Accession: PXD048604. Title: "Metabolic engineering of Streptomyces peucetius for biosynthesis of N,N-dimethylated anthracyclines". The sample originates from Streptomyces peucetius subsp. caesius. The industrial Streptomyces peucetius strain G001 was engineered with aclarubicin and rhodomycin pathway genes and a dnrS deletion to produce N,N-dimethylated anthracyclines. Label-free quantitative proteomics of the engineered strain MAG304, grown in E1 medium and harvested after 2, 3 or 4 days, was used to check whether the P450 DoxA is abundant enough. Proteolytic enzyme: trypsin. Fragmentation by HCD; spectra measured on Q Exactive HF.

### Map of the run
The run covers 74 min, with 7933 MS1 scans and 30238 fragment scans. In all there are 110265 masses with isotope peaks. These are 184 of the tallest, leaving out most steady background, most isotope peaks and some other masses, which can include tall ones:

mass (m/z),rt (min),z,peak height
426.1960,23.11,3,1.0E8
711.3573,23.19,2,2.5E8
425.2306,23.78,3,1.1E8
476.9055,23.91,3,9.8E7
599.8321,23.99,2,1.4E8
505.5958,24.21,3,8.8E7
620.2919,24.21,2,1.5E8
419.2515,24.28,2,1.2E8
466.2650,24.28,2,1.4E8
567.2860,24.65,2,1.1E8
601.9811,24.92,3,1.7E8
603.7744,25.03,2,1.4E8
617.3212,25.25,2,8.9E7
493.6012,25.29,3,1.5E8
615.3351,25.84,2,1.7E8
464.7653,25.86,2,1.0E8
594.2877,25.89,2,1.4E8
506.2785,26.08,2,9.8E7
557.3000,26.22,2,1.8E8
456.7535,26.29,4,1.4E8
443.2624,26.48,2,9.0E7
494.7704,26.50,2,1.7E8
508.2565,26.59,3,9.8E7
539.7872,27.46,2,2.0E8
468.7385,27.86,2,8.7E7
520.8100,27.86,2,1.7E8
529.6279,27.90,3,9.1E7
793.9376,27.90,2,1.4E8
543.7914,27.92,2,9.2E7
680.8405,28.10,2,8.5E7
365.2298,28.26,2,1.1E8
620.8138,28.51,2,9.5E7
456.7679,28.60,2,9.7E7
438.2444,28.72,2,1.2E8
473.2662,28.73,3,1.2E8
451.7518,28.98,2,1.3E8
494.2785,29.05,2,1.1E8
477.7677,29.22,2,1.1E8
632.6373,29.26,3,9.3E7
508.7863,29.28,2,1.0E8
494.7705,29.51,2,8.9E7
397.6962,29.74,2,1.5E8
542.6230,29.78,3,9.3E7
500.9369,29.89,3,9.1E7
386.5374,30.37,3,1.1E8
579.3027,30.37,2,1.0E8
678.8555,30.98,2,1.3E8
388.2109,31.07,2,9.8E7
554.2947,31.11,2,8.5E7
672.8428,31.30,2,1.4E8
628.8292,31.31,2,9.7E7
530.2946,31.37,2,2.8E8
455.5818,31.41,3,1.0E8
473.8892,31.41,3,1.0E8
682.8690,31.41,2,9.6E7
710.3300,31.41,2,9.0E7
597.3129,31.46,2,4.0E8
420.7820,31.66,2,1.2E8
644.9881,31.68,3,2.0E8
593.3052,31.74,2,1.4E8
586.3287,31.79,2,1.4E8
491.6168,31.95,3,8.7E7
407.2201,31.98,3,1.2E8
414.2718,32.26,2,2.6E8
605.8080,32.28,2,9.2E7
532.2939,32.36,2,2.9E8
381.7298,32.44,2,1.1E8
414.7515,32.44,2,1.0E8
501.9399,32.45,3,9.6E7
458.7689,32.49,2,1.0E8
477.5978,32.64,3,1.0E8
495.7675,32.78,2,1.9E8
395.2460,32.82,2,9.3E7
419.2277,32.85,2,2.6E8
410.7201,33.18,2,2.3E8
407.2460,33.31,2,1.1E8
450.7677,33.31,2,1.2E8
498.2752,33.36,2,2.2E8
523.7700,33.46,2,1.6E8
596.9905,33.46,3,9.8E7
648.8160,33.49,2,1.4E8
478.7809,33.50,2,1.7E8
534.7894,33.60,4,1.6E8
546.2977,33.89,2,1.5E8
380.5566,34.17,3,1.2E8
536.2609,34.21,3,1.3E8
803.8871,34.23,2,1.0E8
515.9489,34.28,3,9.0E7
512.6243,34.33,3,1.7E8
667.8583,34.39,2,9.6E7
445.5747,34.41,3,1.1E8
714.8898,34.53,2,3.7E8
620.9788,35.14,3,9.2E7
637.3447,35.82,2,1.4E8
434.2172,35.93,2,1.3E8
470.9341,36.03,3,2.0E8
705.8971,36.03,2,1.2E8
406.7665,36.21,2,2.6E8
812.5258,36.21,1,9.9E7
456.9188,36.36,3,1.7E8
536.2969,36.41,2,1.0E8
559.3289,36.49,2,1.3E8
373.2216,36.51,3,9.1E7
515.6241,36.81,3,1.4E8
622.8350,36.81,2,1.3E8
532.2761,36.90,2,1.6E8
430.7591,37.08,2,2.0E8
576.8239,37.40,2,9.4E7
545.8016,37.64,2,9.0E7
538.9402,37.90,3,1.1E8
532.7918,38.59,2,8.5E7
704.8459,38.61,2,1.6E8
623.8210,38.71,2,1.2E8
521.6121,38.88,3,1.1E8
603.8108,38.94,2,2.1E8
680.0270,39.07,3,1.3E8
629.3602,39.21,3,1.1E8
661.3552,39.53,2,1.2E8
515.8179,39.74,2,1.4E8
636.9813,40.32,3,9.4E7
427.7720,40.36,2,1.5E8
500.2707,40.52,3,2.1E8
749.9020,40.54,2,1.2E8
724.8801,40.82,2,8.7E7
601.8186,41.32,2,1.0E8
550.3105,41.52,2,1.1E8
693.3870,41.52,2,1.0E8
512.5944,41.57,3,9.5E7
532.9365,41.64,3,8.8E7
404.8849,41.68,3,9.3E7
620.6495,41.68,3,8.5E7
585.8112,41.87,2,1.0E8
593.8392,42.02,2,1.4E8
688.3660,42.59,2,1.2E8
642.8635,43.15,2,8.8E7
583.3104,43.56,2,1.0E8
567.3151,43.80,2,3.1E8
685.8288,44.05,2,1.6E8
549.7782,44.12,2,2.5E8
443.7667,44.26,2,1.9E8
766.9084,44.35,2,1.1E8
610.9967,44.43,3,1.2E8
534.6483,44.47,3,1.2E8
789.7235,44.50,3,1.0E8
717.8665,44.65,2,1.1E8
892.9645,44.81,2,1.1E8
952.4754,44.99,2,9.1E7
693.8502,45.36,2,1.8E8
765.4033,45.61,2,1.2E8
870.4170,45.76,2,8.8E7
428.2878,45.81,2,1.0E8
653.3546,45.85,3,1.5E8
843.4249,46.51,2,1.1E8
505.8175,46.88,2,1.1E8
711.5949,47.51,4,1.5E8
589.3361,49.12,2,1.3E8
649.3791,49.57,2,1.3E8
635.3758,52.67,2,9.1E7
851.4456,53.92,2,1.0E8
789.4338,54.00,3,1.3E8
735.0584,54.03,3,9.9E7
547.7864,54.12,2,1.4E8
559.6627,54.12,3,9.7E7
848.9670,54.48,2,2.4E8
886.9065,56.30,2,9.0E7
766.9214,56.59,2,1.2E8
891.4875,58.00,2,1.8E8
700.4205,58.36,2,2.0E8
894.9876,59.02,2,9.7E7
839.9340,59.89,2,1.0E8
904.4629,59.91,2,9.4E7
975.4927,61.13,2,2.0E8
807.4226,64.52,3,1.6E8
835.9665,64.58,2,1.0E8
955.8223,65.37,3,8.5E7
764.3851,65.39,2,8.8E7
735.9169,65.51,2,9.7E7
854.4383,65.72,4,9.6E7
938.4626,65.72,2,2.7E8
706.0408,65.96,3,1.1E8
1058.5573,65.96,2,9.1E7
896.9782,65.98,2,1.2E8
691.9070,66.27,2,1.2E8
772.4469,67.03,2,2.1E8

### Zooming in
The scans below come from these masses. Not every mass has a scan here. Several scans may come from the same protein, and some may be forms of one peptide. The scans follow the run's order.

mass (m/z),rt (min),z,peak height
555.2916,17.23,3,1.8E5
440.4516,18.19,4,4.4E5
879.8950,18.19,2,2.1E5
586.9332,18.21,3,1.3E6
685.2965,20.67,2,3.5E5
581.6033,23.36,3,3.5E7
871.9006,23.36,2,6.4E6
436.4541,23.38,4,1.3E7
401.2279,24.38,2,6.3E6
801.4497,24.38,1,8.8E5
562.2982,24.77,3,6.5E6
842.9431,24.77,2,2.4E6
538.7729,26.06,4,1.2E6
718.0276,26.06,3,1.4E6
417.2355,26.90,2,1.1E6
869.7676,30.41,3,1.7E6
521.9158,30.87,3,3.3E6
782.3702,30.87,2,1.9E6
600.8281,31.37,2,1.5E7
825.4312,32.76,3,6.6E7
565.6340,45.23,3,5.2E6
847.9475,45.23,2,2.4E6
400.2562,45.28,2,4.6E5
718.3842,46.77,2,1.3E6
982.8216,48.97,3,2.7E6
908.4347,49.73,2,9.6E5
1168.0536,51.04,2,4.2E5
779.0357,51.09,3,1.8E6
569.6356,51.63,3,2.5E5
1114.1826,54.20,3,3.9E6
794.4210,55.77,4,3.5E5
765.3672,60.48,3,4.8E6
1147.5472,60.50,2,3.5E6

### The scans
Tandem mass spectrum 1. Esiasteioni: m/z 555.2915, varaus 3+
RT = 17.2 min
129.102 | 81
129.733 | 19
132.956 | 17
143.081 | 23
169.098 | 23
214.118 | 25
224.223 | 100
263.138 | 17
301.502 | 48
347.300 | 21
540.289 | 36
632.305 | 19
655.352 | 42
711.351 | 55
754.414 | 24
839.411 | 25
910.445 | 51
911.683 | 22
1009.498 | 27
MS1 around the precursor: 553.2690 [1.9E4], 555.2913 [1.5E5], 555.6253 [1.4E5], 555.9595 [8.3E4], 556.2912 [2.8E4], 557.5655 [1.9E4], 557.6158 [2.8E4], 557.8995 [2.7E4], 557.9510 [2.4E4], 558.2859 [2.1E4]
Top hit: KAAAAAGNVAQGNHEVR (0.90)
Peak assignments:
214.118  internal AAA
540.289  y4
655.352  b8
711.351  y6
754.414  b9
839.411  y7
910.445  y8
1009.498  y9

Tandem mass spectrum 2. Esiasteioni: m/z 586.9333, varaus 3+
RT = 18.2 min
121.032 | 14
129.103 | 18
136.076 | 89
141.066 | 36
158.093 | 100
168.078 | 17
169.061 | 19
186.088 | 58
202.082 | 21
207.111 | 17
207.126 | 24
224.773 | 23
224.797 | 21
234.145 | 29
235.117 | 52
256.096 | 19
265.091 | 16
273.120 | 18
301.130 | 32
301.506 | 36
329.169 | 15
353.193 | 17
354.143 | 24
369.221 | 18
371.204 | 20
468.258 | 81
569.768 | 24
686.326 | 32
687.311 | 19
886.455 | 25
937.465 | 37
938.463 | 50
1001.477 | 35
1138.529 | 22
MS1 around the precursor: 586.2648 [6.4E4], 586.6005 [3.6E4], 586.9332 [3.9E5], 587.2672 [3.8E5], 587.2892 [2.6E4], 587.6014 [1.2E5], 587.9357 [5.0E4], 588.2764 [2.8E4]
Top hit: NANSAYHDTVAM[Oxidation]PHSK (0.99)
Peak assignments:
129.103  y1-H2O
136.076  imm. Y
158.093  a2
168.078  b2-H2O
169.061  b2-NH3
186.088  b2
202.082  internal NS
207.126  internal PH-CO
234.145  y2
235.117  internal PH
273.120  internal ANS
301.130  internal YH
353.193  y3-H2O
354.143  internal HDT
371.204  y3
468.258  y4
569.768  y10++
686.326  y6
886.455  y8
1001.477  y9
1138.529  y10

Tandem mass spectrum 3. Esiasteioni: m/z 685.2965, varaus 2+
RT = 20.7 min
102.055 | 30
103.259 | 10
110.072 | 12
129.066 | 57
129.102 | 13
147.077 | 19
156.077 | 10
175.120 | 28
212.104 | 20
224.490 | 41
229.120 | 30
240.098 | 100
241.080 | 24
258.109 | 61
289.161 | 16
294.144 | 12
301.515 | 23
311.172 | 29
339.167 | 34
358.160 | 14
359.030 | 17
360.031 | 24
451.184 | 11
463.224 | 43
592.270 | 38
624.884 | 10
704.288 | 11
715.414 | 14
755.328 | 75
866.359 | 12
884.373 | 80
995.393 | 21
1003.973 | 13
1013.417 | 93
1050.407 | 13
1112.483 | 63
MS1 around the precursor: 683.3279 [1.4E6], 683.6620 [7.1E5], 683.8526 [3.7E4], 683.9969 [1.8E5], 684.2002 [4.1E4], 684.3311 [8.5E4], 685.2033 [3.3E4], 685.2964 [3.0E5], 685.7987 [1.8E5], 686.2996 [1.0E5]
Top hit: EQVEEYESSGGR (0.99)
Source protein: Nitroreductase family deazaflavin-dependent oxidoreductase (OGH68_34505, A0ABY6IGD9)
Peak assignments:
102.055  a1
175.120  y1
229.120  internal VE
240.098  b2-H2O
241.080  b2-NH3
258.109  b2
289.161  y3
339.167  b3-H2O
358.160  internal VEE
463.224  y5
592.270  y6
755.328  y7
866.359  y8-H2O
884.373  y8
995.393  y9-H2O
1013.417  y9
1112.483  y10

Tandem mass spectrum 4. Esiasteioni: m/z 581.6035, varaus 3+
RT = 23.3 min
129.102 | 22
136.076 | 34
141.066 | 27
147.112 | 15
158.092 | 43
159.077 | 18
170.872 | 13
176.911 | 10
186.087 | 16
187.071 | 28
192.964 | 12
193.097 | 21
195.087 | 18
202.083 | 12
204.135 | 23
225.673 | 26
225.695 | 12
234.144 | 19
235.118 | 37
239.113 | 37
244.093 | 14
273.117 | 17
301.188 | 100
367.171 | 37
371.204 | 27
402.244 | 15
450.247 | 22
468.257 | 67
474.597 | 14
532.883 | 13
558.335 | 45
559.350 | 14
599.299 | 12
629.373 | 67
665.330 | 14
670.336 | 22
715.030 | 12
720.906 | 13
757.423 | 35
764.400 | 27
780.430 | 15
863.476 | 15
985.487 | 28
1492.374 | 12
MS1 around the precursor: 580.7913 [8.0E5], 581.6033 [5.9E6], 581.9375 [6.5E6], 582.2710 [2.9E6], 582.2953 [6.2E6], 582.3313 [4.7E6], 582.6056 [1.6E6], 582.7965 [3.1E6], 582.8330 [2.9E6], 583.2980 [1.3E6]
Relative to scan 2, the neutral mass is about 15.99 Da lighter. The peaks in common include scan 2's b2, y2, y3 and y4. Moved by the same mass: that scan's y6 to 670.336, y9 to 985.487.
Top hit: NANSAYHDTVAMPHSK (0.99)
Peak assignments:
129.102  y1-H2O
136.076  imm. Y
147.112  y1
158.092  a2
186.087  b2
234.144  y2
273.117  internal ANS
371.204  y3
450.247  y4-H2O
468.257  y4
599.299  y5
670.336  y6
985.487  y9

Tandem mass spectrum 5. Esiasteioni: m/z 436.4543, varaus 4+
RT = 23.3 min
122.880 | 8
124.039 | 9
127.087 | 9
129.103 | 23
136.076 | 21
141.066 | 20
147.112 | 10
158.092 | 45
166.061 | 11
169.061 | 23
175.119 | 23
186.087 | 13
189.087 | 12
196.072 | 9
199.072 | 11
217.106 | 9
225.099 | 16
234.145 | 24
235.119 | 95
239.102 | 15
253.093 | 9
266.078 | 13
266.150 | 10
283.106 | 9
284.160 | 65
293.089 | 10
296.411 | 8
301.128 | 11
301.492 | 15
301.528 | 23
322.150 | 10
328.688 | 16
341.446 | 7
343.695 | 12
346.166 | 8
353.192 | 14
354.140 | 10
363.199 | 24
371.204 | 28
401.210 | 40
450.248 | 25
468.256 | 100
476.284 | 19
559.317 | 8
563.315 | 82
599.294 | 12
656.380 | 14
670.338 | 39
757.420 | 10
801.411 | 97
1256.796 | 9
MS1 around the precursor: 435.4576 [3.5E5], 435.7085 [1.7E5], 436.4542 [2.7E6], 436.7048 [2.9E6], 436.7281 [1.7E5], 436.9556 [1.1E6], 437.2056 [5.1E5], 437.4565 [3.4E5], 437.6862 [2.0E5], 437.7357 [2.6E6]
The same neutral mass as scan 4, at another charge and at about the same time. The peaks in common include that scan's b2, y1, y2, y3, y4, y5 and y6.
Top hit: NANSAYHDTVAMPHSK (0.90)
Peak assignments:
129.103  y1-H2O
136.076  imm. Y
147.112  y1
158.092  a2
169.061  b2-NH3
186.087  b2
234.145  y2
283.106  b3-NH3
322.150  internal PHS
353.192  y3-H2O
354.140  internal HDT
371.204  y3
450.248  y4-H2O
468.256  y4
599.294  y5
670.338  y6

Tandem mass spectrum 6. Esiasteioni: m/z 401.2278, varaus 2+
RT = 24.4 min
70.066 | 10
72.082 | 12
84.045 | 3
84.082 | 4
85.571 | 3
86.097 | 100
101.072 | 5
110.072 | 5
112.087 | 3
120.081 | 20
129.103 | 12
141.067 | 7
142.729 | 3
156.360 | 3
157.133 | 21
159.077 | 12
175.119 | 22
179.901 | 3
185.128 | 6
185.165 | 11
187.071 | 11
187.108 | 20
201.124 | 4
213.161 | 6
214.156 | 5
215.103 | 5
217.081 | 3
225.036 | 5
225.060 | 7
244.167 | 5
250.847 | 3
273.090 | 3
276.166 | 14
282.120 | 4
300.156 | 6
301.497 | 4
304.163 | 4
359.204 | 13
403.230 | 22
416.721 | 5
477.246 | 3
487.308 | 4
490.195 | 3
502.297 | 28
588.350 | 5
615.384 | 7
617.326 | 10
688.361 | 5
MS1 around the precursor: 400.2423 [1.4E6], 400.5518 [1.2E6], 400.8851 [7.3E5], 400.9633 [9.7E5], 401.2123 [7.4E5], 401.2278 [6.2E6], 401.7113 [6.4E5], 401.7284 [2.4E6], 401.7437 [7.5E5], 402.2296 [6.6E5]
Top hit: LADVVER (0.90); else GEIVVER (0.10)
Different peptides fit this precursor.
Peak assignments under the best match:
72.082  imm. V
84.045  imm. E-H2O
86.097  imm. L/I
112.087  imm. R-NH3
157.133  a2
159.077  internal AD-CO
175.119  y1
185.128  b2
187.071  internal AD
187.108  internal DV-CO
215.103  internal DV
300.156  b3
304.163  y2
403.230  y3
502.297  y4
617.326  y5
688.361  y6

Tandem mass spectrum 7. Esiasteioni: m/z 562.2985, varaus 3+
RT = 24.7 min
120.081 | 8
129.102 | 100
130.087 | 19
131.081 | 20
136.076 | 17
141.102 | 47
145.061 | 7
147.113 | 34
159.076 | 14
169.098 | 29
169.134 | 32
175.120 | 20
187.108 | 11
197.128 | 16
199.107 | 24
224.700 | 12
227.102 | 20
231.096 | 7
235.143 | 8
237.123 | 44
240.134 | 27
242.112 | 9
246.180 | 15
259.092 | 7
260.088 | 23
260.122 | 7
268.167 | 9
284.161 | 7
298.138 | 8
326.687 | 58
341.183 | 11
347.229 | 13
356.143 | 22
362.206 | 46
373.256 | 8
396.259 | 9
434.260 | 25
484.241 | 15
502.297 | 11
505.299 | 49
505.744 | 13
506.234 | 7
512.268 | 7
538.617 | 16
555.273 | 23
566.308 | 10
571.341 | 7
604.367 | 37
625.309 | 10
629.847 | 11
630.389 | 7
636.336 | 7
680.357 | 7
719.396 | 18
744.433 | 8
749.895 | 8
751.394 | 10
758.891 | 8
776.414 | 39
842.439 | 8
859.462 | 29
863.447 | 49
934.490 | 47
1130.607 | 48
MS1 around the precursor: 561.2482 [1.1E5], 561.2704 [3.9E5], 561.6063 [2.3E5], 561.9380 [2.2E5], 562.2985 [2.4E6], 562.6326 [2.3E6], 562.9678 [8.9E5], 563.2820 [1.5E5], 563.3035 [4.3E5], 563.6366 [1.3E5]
Top hit: APEEKPVASGDVASTVK (0.99)
Peak assignments:
129.102  y1-H2O
130.087  y1-NH3
131.081  internal AS-CO
141.102  a2
145.061  internal SG
147.113  y1
159.076  internal AS
169.098  b2
169.134  internal PV-CO
197.128  internal PV
199.107  internal PE-CO
227.102  internal PE
231.096  internal EE-CO
242.112  internal AST-H2O
246.180  y2
259.092  internal EE
260.088  internal SGD
260.122  internal AST
268.167  internal PVA
298.138  b3
347.229  y3
356.143  internal PEE
396.259  internal KPVA
434.260  y4
484.241  internal PEEK
505.299  y5
538.617  y16+++
555.273  b5
604.367  y6
629.847  y13++
680.357  internal PEEKPV
719.396  y7
749.895  y15-H2O++
751.394  b7
758.891  y15++
776.414  y8
863.447  y9
934.490  y10
1130.607  y12

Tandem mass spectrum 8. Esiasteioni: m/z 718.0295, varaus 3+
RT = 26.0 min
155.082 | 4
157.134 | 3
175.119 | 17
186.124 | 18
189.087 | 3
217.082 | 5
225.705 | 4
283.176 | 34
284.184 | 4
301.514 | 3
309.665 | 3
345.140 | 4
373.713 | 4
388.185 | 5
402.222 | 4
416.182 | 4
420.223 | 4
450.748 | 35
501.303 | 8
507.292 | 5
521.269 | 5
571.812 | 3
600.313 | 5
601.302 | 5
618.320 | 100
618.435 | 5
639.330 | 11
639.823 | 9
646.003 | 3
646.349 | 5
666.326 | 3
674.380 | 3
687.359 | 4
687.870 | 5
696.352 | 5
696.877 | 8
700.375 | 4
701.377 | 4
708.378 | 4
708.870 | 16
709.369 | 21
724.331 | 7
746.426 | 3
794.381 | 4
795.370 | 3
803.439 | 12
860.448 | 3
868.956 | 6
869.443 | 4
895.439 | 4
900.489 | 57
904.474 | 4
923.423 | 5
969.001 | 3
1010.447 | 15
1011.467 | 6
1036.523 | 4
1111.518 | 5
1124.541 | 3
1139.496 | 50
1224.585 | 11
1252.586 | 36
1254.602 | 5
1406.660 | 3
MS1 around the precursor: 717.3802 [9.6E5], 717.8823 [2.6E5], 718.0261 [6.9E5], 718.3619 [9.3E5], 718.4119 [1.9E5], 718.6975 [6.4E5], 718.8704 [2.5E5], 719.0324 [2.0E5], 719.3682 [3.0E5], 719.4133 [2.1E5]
Top hit: TDQAPRPEDEIPGKPTSASR (0.99)
Source protein: Acyl-CoA thioesterase (OGH68_13870, A0ABY6I919)
Peak assignments:
155.082  internal PG
175.119  y1
186.124  internal GK
189.087  a2
217.082  b2
283.176  internal PGK
309.665  y6++
345.140  b3
373.713  y7++
388.185  a4
402.222  y8++
416.182  b4
420.223  y4
450.748  y9++
507.292  y10++
521.269  y5
571.812  y11++
600.313  y6-H2O
601.302  y6-NH3
618.320  y6
646.003  y18+++
666.326  b12-H2O++
724.331  internal PRPEDE
746.426  y7
803.439  y8
860.448  y16-NH3++
868.956  y16++
895.439  b8
900.489  y9
904.474  y17++
1010.447  b9
1139.496  b10
1224.585  a11
1252.586  b11
1406.660  b13

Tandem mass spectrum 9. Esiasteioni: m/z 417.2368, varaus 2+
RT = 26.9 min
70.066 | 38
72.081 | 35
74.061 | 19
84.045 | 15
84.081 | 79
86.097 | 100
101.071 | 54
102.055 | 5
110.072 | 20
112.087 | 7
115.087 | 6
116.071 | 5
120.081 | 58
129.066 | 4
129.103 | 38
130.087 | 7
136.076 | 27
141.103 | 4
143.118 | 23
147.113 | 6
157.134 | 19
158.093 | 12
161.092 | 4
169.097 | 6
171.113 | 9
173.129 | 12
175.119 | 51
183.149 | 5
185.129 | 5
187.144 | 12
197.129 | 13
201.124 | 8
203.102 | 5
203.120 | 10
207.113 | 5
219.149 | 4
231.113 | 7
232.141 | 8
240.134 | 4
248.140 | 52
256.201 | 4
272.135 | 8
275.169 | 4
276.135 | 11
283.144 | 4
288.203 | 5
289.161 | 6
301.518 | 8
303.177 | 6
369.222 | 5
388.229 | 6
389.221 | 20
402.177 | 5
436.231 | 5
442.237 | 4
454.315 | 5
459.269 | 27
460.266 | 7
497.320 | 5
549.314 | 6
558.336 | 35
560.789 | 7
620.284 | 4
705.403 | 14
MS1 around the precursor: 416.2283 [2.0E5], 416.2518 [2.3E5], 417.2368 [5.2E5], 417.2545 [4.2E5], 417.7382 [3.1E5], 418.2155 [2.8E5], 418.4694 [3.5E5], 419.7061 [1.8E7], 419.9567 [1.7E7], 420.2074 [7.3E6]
Top hit: [Carbamidomethyl]-AFVAVNR (0.90)
Source protein: DUF3618 domain-containing protein (OGH68_13125, A0ABY6I5R4)
Peak assignments:
72.081  imm. V
101.071  a1
112.087  imm. R-NH3
120.081  imm. F
129.066  b1
158.093  y1-NH3
175.119  y1
248.140  a2
272.135  y2-NH3
276.135  b2
289.161  y2
388.229  y3
442.237  y4-NH3
459.269  y4
558.336  y5
705.403  y6

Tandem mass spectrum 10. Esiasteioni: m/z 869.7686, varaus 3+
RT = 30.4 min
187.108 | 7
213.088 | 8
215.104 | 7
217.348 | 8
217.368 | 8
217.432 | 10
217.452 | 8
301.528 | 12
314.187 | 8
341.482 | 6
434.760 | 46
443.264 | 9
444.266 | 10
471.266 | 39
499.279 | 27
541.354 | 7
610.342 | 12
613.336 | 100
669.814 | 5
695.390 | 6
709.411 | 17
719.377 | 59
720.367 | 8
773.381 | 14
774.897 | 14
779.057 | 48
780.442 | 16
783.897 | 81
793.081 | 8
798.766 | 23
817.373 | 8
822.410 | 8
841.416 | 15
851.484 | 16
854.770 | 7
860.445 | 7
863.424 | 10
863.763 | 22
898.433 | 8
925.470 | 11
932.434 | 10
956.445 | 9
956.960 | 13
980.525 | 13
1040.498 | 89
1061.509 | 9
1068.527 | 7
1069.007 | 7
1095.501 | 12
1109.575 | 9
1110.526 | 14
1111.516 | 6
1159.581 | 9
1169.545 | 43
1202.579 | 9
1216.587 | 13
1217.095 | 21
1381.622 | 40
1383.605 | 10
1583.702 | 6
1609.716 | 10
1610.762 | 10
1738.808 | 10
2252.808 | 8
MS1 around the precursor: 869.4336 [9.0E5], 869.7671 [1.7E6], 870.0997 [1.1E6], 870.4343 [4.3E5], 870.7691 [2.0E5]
Top hit: AAEPVARTEDEPDVEEAAVRPAQR at M+1 (0.90)
Peak assignments:
187.108  internal DV-CO
213.088  internal PD
215.104  internal DV
314.187  y5++
434.760  y8++
471.266  y4
499.279  y9++
610.342  y5-NH3
613.336  y11++
695.390  b7
709.411  y6-NH3
719.377  y13++
774.897  y14-H2O++
779.057  y21+++
780.442  y7-NH3
783.897  y14++
841.416  y15++
851.484  y8-NH3
863.424  p-H2O+++
863.763  p-NH3+++
925.470  b9
932.434  b18-NH3++
956.445  y17++
980.525  y9-NH3
1040.498  b10
1061.509  y19-NH3++
1068.527  b20++
1109.575  y10-NH3
1159.581  y21-NH3++
1169.545  b11
1216.587  b23++
1217.095  b23++ iso1
1381.622  b13
1609.716  b15
1738.808  b16

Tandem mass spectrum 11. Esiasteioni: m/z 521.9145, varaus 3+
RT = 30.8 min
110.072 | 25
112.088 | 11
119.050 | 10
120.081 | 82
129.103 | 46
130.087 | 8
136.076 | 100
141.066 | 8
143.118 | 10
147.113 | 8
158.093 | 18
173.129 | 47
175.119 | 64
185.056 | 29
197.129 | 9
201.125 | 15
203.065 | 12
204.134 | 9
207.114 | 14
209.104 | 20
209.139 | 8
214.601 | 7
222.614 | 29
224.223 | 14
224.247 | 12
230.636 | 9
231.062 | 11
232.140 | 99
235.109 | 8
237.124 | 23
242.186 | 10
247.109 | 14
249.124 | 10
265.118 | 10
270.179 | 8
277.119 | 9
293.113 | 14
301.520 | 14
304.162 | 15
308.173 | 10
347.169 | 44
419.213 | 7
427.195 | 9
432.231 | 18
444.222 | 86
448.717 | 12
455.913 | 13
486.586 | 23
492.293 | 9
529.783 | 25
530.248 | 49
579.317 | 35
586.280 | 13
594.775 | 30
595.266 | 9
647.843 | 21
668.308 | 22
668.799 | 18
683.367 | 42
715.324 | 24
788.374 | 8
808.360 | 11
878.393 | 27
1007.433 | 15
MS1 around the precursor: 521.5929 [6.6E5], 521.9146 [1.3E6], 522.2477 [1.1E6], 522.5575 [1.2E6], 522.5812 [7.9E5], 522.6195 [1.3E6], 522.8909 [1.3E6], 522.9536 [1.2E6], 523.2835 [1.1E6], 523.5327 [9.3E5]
Top hit: KVGDDAEYELPN[Deamidated]GR (0.99)
Peak assignments:
112.088  imm. R-NH3
136.076  imm. Y
158.093  y1-NH3
175.119  y1
222.614  y4++
232.140  y2
249.124  b5-H2O++
347.169  y3
427.195  y4-NH3
444.222  y4
586.280  b6
715.324  b7
878.393  b8
1007.433  b9

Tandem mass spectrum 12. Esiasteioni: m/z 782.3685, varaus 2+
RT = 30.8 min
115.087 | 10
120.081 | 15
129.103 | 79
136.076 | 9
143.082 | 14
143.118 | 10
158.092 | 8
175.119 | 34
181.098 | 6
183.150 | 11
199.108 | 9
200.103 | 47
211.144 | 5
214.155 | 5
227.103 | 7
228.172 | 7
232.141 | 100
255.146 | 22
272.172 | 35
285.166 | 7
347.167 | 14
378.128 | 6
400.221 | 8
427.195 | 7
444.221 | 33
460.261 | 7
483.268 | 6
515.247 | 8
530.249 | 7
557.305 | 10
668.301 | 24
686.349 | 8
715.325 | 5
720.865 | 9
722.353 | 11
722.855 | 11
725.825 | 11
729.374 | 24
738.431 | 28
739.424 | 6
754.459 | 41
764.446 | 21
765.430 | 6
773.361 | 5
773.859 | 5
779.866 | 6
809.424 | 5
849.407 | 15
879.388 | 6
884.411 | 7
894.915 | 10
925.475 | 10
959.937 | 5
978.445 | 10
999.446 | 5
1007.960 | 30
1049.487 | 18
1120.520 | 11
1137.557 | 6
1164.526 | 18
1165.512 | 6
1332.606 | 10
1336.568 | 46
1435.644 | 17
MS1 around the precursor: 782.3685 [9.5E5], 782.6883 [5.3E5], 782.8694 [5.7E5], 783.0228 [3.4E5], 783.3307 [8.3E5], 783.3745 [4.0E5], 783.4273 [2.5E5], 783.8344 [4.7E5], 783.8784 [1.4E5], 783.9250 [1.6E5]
Same neutral mass as scan 11, at another charge and at about the same time. Recurring here: that scan's b7, y1, y2, y3 and y4.
Top hit: KVGDDAEYELPN[Deamidated]GR (0.99)
Peak assignments:
136.076  imm. Y
158.092  y1-NH3
175.119  y1
211.144  b2-NH3
228.172  b2
232.141  y2
347.167  y3
400.221  b4
427.195  y4-NH3
444.221  y4
515.247  b5
557.305  y5
686.349  y6
715.325  b7
773.361  p-H2O++
773.859  p-NH3++
849.407  y7
978.445  y8
1049.487  y9
1120.520  b10
1164.526  y10
1332.606  b12
1336.568  y12
1435.644  y13

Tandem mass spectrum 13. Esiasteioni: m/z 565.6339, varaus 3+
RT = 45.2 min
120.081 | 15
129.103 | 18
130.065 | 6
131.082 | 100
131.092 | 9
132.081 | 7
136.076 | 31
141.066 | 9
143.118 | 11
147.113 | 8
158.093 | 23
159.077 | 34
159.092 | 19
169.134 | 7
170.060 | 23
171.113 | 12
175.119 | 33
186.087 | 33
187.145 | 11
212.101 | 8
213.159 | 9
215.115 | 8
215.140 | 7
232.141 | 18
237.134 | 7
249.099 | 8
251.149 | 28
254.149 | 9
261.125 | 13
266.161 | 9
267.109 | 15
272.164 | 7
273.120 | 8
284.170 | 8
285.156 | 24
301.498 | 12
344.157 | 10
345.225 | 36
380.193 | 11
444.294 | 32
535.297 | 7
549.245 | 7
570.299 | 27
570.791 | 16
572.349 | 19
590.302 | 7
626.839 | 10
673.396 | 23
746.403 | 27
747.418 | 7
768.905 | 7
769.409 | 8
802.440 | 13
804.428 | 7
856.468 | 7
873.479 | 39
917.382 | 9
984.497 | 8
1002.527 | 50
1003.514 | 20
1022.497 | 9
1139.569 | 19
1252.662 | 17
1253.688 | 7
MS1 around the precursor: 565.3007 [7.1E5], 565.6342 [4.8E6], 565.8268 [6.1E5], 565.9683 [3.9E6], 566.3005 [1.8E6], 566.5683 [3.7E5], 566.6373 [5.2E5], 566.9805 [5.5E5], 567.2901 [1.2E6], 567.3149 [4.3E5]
Top hit: SANAVLHEAETQVLGR (0.99)
Peak assignments:
131.082  a2
141.066  b2-H2O
143.118  internal AV-CO
158.093  y1-NH3
159.077  b2
171.113  internal AV
175.119  y1
186.087  internal AN
213.159  internal VL
215.115  y2-NH3
232.141  y2
249.099  internal HE-H2O
251.149  internal LH
267.109  internal HE
273.120  b3
285.156  internal NAV
344.157  b4
345.225  y3
380.193  internal LHE
444.294  y4
570.299  y10++
572.349  y5
626.839  y11++
673.396  y6
768.905  y14++
769.409  y14++ iso1
802.440  y7
804.428  y15++
856.468  y8-NH3
873.479  y8
984.497  y9-H2O
1002.527  y9
1022.497  b10
1139.569  y10
1252.662  y11

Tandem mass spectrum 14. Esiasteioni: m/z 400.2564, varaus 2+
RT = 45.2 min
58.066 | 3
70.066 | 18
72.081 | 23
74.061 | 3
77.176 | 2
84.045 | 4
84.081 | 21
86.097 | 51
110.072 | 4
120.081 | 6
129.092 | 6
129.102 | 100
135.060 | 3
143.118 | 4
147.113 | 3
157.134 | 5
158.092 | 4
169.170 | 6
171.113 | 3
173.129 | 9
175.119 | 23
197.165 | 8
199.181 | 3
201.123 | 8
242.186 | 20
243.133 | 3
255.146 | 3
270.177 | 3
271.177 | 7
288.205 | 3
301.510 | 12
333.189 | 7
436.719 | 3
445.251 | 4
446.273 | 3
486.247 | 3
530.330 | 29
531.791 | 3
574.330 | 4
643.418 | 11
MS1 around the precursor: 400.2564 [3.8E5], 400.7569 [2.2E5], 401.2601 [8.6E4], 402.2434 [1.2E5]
Top hit: unassigned

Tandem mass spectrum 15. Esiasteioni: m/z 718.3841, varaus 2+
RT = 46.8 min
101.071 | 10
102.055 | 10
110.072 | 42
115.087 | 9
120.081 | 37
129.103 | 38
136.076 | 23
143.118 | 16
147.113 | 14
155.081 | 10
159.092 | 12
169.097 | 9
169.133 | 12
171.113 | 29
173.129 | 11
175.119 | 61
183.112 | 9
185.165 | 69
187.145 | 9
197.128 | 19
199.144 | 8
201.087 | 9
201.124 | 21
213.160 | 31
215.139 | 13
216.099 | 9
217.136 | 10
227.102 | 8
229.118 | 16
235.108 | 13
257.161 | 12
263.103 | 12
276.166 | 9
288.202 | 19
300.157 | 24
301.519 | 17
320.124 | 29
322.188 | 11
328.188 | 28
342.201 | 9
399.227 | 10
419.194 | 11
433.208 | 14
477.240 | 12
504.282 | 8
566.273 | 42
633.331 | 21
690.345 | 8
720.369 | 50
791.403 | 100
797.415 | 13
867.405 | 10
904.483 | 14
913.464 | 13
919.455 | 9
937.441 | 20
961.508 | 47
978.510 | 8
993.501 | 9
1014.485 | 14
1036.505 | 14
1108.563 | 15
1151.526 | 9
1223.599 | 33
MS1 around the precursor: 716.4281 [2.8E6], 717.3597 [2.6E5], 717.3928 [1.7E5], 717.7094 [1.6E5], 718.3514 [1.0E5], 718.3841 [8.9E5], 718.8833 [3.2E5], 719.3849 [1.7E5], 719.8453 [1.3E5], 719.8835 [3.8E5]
Top hit: VIDFGIASGVSNTR (0.99)
Source protein: PQQ-binding-like beta-propeller repeat protein (OGH68_15595, A0ABY6I9Y1)
Peak assignments:
120.081  imm. F
143.118  internal GI-CO
171.113  internal GI
175.119  y1
185.165  a2
201.124  internal ID-CO
213.160  b2
216.099  internal NT
229.118  internal ID
235.108  internal DF-CO
263.103  internal DF
276.166  y2
320.124  internal DFG
328.188  b3
433.208  internal IDFG
477.240  y4
633.331  y6
720.369  y7
791.403  y8
904.483  y9
961.508  y10
1108.563  y11
1223.599  y12

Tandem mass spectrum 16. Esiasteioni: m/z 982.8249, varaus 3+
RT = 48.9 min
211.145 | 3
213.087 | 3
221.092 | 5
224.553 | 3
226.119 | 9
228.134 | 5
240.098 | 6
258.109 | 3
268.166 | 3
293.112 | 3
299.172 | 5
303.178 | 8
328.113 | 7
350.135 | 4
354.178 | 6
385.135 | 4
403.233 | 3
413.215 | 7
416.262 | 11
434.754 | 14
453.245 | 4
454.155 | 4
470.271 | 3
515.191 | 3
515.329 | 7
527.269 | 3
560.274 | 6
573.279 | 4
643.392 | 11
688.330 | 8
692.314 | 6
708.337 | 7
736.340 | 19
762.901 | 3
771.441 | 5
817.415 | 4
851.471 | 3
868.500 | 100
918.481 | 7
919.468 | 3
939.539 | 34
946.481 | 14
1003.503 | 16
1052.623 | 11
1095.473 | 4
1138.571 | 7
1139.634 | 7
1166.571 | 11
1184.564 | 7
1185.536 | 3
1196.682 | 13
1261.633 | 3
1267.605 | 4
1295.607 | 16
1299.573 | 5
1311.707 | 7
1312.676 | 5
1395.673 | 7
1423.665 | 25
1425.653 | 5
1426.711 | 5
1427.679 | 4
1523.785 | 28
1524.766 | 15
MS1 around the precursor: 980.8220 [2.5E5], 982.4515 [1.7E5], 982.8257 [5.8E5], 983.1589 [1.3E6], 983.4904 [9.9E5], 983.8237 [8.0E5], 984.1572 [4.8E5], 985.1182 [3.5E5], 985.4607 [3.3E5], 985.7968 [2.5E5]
Top hit: WRETYPLGYEQPDDGSLAPQQVIQR (0.99)
Peak assignments:
211.145  internal PL
213.087  internal PD
221.092  internal GY
226.119  internal QP
228.134  internal QV
240.098  internal EQ-H2O
258.109  internal EQ
268.166  internal PLG
293.112  internal YE
303.178  y2
328.113  internal PDD
350.135  internal GYE
354.178  internal PQQ
385.135  internal PDDG
416.262  y3
434.754  y7++
453.245  internal PQQV
470.271  y8++
515.329  y4
560.274  internal PLGYE
573.279  b4
643.392  y5
688.330  internal PLGYEQ
736.340  b5
771.441  y6
817.415  y15-H2O++
851.471  y7-NH3
868.500  y7
918.481  a7
939.539  y8
946.481  b7
1003.503  b8
1052.623  y9
1138.571  a9
1166.571  b9
1196.682  y11
1267.605  a10
1295.607  b10
1311.707  y12
1395.673  a11
1423.665  b11
1426.711  y13
1523.785  y14

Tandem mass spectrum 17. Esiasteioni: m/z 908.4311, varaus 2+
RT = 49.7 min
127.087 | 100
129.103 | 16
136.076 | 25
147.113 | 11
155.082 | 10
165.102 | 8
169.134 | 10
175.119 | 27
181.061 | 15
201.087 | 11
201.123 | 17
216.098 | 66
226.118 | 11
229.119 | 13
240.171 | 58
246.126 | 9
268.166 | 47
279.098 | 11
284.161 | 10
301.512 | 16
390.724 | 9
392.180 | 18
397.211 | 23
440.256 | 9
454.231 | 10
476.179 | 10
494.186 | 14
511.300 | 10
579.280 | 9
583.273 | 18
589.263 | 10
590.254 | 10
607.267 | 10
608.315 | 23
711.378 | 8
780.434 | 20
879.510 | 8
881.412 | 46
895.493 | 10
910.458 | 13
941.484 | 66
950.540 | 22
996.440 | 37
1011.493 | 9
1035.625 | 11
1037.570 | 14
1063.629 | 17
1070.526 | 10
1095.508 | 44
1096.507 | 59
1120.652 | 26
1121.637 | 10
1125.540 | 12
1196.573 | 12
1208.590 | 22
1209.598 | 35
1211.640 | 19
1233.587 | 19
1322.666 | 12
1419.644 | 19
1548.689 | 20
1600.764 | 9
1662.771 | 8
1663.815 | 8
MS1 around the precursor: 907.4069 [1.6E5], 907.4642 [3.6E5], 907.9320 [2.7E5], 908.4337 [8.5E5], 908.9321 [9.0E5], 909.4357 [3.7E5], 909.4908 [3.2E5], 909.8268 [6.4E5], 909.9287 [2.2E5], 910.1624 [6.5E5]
Top hit: [Carbamidomethyl]-PLEGEYEPSPEAWVR (0.85)
Source protein: Nitroreductase family deazaflavin-dependent oxidoreductase (OGH68_34505, A0ABY6IGD9)
Peak assignments:
127.087  a1
136.076  imm. Y
155.082  b1
175.119  y1
240.171  a2
268.166  b2
397.211  b3
454.231  b4
583.273  b5
941.484  y8
1070.526  y9
1233.587  y10
1419.644  y12
1548.689  y13

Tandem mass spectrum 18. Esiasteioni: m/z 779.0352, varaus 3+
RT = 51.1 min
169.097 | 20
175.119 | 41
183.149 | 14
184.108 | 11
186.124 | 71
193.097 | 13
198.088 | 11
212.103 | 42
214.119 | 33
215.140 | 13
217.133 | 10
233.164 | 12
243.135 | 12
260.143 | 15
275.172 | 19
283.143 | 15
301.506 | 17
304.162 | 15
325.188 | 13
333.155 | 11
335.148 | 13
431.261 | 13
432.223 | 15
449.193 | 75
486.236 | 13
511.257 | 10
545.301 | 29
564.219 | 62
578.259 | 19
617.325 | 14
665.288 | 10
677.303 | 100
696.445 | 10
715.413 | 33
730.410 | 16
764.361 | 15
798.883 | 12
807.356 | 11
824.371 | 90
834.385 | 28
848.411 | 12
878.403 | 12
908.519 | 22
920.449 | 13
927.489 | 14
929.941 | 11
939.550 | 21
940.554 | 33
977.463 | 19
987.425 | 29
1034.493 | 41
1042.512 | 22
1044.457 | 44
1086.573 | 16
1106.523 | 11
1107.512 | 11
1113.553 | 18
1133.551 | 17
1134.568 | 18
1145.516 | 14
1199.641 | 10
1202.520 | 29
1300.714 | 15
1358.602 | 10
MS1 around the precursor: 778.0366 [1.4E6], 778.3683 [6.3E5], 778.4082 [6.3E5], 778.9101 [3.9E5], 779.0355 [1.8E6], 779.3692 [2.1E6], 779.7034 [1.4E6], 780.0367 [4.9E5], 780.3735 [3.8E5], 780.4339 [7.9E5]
Top hit: NVSPDHLDVGVGTGYFLDNC[Carbamidomethyl]R (0.99)
Peak assignments:
175.119  y1
186.124  a2
214.119  b2
283.143  b3-H2O
335.148  y2
449.193  y3
564.219  y4
578.259  internal PDHLD
677.303  y5
807.356  y6-NH3
824.371  y6
834.385  y15-H2O++
878.403  b8
977.463  b9
987.425  y7
1034.493  b10
1044.457  y8
1133.551  b11
1145.516  y9
1202.520  y10
1358.602  y12

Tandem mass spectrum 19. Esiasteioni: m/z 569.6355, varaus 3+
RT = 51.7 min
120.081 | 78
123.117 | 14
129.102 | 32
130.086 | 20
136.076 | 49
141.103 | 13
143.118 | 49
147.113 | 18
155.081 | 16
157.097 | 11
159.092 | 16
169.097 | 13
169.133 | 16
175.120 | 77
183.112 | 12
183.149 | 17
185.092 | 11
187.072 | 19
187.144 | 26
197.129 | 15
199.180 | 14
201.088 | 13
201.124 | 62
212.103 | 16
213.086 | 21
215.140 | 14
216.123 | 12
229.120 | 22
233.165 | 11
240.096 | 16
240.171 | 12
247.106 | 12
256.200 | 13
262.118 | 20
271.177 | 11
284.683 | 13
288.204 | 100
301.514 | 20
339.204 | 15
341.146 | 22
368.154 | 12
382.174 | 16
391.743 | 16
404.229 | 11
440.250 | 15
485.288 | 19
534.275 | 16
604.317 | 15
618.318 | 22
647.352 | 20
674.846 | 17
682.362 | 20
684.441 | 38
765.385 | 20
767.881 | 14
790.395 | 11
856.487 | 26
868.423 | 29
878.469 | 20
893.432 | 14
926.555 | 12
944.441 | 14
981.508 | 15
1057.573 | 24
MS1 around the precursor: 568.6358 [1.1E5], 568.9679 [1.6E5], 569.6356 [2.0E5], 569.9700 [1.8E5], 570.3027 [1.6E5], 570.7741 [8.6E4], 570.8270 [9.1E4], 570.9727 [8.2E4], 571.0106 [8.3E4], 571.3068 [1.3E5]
Top hit: DLQQQLIADAGHELR (0.65)
Peak assignments:
175.120  y1
201.124  a2
229.120  b2
271.177  y2-NH3
288.204  y2
682.362  y6
868.423  y8
981.508  y9

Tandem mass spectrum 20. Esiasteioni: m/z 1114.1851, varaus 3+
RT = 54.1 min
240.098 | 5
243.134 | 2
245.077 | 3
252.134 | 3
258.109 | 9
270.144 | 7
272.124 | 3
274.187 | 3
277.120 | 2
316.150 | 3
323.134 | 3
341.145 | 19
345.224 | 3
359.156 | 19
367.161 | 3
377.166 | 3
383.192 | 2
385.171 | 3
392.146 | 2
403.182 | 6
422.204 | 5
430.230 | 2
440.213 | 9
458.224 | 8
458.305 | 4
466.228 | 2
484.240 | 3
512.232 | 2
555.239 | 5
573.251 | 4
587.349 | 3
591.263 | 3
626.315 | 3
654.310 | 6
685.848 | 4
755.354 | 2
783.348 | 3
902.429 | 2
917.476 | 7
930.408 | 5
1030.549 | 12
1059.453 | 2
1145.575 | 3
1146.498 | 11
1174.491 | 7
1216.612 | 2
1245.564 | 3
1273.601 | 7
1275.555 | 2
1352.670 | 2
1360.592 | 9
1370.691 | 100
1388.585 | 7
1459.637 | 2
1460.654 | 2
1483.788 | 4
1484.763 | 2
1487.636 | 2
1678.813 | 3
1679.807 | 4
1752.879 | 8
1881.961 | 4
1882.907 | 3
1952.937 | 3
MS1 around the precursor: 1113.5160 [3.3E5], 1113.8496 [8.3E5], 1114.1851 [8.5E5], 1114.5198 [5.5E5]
Top hit: unidentified

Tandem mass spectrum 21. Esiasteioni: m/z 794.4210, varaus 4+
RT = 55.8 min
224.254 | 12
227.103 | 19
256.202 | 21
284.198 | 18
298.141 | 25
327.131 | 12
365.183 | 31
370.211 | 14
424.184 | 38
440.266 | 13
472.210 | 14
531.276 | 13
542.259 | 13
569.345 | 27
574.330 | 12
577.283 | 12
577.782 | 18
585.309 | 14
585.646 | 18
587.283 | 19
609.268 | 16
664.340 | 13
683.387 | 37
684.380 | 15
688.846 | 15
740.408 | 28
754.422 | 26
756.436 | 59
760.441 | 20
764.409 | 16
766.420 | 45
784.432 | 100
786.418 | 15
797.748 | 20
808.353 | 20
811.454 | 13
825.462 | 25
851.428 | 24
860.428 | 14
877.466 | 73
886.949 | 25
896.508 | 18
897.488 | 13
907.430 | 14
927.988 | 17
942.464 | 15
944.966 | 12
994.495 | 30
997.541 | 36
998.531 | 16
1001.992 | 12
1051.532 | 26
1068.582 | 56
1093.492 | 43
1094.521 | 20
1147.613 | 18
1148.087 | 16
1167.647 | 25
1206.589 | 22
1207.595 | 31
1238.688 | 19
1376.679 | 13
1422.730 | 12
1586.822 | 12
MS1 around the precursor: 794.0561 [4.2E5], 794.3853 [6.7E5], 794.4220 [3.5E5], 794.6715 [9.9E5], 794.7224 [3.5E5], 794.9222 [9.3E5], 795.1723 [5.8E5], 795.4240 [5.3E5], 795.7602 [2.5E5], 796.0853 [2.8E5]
Top hit: ARDLINTPPNDLTPEAFAAVATAAGKEHGVK (0.99)
Peak assignments:
227.103  internal PE
298.141  internal PEA
327.131  internal PND
424.184  internal PPND
440.266  y4
569.345  b5
585.309  y18+++
585.646  y18+++ iso1
587.283  internal PEAFAA
683.387  b6
754.422  y7
756.436  a7
764.409  y16++
766.420  b7-H2O
784.432  b7
797.748  y24+++
825.462  y8
851.428  b16-NH3++
877.466  y18++
896.508  y9
927.988  y19++
997.541  y10
1051.532  y11-NH3
1068.582  y11
1147.613  y23++
1167.647  y12
1207.595  b11
1238.688  y13

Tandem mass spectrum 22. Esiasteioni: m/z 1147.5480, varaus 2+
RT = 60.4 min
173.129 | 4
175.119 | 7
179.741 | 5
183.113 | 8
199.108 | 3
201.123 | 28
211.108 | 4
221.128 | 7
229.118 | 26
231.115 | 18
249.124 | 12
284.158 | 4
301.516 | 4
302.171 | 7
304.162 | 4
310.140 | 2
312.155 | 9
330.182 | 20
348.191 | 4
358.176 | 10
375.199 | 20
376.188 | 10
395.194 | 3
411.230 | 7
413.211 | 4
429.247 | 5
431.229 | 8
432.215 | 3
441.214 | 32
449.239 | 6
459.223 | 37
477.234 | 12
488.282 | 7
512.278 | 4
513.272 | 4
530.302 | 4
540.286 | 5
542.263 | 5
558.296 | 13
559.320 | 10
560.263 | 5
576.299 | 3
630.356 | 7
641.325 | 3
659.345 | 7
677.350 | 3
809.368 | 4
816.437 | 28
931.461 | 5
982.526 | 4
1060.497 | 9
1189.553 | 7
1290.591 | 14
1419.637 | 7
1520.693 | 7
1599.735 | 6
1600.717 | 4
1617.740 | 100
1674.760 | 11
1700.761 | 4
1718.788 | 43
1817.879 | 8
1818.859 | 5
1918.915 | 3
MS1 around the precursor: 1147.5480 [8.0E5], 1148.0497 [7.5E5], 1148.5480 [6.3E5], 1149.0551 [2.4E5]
Top hit: EVFTVTPTETEEDWAAIAER (0.99)
Peak assignments:
175.119  y1
199.108  internal TP
201.123  a2
211.108  b2-H2O
221.128  internal FT-CO
229.118  b2
231.115  internal FT-H2O
249.124  internal FT
284.158  internal TVT-H2O
302.171  internal TVT
304.162  y2
348.191  a3
358.176  b3-H2O
375.199  y3
376.188  b3
449.239  a4
459.223  b4-H2O
477.234  b4
488.282  y4
558.296  b5-H2O
559.320  y5
576.299  b5
630.356  y6
659.345  b6-H2O
677.350  b6
809.368  y14++
816.437  y7
931.461  y8
1060.497  y9
1189.553  y10
1290.591  y11
1419.637  y12
1520.693  y13
1599.735  y14-H2O
1600.717  y14-NH3
1617.740  y14
1718.788  y15
1918.915  y17

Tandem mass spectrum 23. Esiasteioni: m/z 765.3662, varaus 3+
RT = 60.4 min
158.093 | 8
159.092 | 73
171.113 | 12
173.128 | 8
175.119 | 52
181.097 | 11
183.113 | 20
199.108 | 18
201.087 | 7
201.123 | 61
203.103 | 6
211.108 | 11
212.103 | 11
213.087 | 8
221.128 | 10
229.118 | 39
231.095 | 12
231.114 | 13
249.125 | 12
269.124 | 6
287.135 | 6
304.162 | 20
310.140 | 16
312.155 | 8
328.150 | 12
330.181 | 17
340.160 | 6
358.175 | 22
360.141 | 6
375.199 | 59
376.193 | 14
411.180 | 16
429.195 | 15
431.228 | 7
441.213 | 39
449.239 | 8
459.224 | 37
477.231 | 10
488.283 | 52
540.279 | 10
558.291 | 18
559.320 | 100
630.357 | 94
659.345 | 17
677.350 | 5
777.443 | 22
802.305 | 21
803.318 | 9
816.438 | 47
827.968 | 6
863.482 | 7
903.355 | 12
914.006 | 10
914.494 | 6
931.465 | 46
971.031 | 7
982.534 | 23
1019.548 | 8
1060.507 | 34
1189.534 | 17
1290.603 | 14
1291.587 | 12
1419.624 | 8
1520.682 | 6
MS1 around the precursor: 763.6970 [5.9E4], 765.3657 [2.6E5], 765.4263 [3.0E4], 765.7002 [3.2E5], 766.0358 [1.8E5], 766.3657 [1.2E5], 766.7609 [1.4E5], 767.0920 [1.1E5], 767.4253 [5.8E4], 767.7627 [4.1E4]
The same neutral mass as scan 22, at another charge and at about the same time. Shared peaks include scan 22's y5, y6, y7, y8, y9, y11, y12 and y13.
Top hit: EVFTVTPTETEEDWAAIAER (0.99)
Peak assignments:
158.093  y1-NH3
159.092  imm. W
171.113  internal TP-CO
175.119  y1
181.097  internal TP-H2O
199.108  internal TP
201.087  internal AE
201.123  a2
211.108  b2-H2O
221.128  internal FT-CO
229.118  b2
231.114  internal FT-H2O
249.125  internal FT
287.135  y2-NH3
304.162  y2
310.140  internal PTE-H2O
328.150  internal PTE
358.175  b3-H2O
360.141  internal ETE
375.199  y3
429.195  internal TPTE
449.239  a4
459.224  b4-H2O
477.231  b4
488.283  y4
558.291  b5-H2O
559.320  y5
630.357  y6
659.345  b6-H2O
677.350  b6
816.438  y7
931.465  y8
1060.507  y9
1290.603  y11
1419.624  y12
1520.682  y13

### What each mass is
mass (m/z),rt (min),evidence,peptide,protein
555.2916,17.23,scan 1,KAAAAAGNVAQGNHEVR,-
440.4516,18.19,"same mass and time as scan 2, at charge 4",NANSAYHDTVAM[Oxidation]PHSK,-
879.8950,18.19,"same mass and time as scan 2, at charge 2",NANSAYHDTVAM[Oxidation]PHSK,-
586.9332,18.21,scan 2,NANSAYHDTVAM[Oxidation]PHSK,-
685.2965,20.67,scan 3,EQVEEYESSGGR,Nitroreductase family deazaflavin-dependent oxidoreductase (A0ABY6IGD9)
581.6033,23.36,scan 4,NANSAYHDTVAMPHSK,-
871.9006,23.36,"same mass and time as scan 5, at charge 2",NANSAYHDTVAMPHSK,-
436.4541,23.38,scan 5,NANSAYHDTVAMPHSK,-
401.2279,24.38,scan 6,LADVVER,-
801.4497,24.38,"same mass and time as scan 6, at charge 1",LADVVER,-
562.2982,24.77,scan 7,APEEKPVASGDVASTVK,-
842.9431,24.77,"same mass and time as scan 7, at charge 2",APEEKPVASGDVASTVK,-
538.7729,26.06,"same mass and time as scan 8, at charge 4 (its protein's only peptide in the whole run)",TDQAPRPEDEIPGKPTSASR,Acyl-CoA thioesterase (A0ABY6I919) (rests on one peptide)
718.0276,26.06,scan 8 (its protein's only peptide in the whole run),TDQAPRPEDEIPGKPTSASR,Acyl-CoA thioesterase (A0ABY6I919) (rests on one peptide)
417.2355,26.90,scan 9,[Carbamidomethyl]-AFVAVNR,DUF3618 domain-containing protein (A0ABY6I5R4)
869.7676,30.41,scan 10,AAEPVARTEDEPDVEEAAVRPAQR at M+1,-
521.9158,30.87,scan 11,KVGDDAEYELPN[Deamidated]GR,-
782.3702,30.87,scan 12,KVGDDAEYELPN[Deamidated]GR,-
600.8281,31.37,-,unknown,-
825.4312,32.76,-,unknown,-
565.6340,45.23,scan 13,SANAVLHEAETQVLGR,-
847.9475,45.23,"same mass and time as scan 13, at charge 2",SANAVLHEAETQVLGR,-
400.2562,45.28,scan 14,unknown,-
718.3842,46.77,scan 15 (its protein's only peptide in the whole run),VIDFGIASGVSNTR,PQQ-binding-like beta-propeller repeat protein (A0ABY6I9Y1) (rests on one peptide)
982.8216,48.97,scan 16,WRETYPLGYEQPDDGSLAPQQVIQR,-
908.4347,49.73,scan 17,[Carbamidomethyl]-PLEGEYEPSPEAWVR,Nitroreductase family deazaflavin-dependent oxidoreductase (A0ABY6IGD9)
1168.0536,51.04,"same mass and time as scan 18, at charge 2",NVSPDHLDVGVGTGYFLDNC[Carbamidomethyl]R,-
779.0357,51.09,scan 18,NVSPDHLDVGVGTGYFLDNC[Carbamidomethyl]R,-
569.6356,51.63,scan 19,DLQQQLIADAGHELR (uncertain),-
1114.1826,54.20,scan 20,unknown,-
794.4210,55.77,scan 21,ARDLINTPPNDLTPEAFAAVATAAGKEHGVK,-
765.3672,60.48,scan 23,EVFTVTPTETEEDWAAIAER,-
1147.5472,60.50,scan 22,EVFTVTPTETEEDWAAIAER,-

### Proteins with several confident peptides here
- Scans 3 and 17: 2 peptides of Nitroreductase family deazaflavin-dependent oxidoreductase (OGH68_34505, A0ABY6IGD9). These scans cover residues 2-28 of its 148 residues.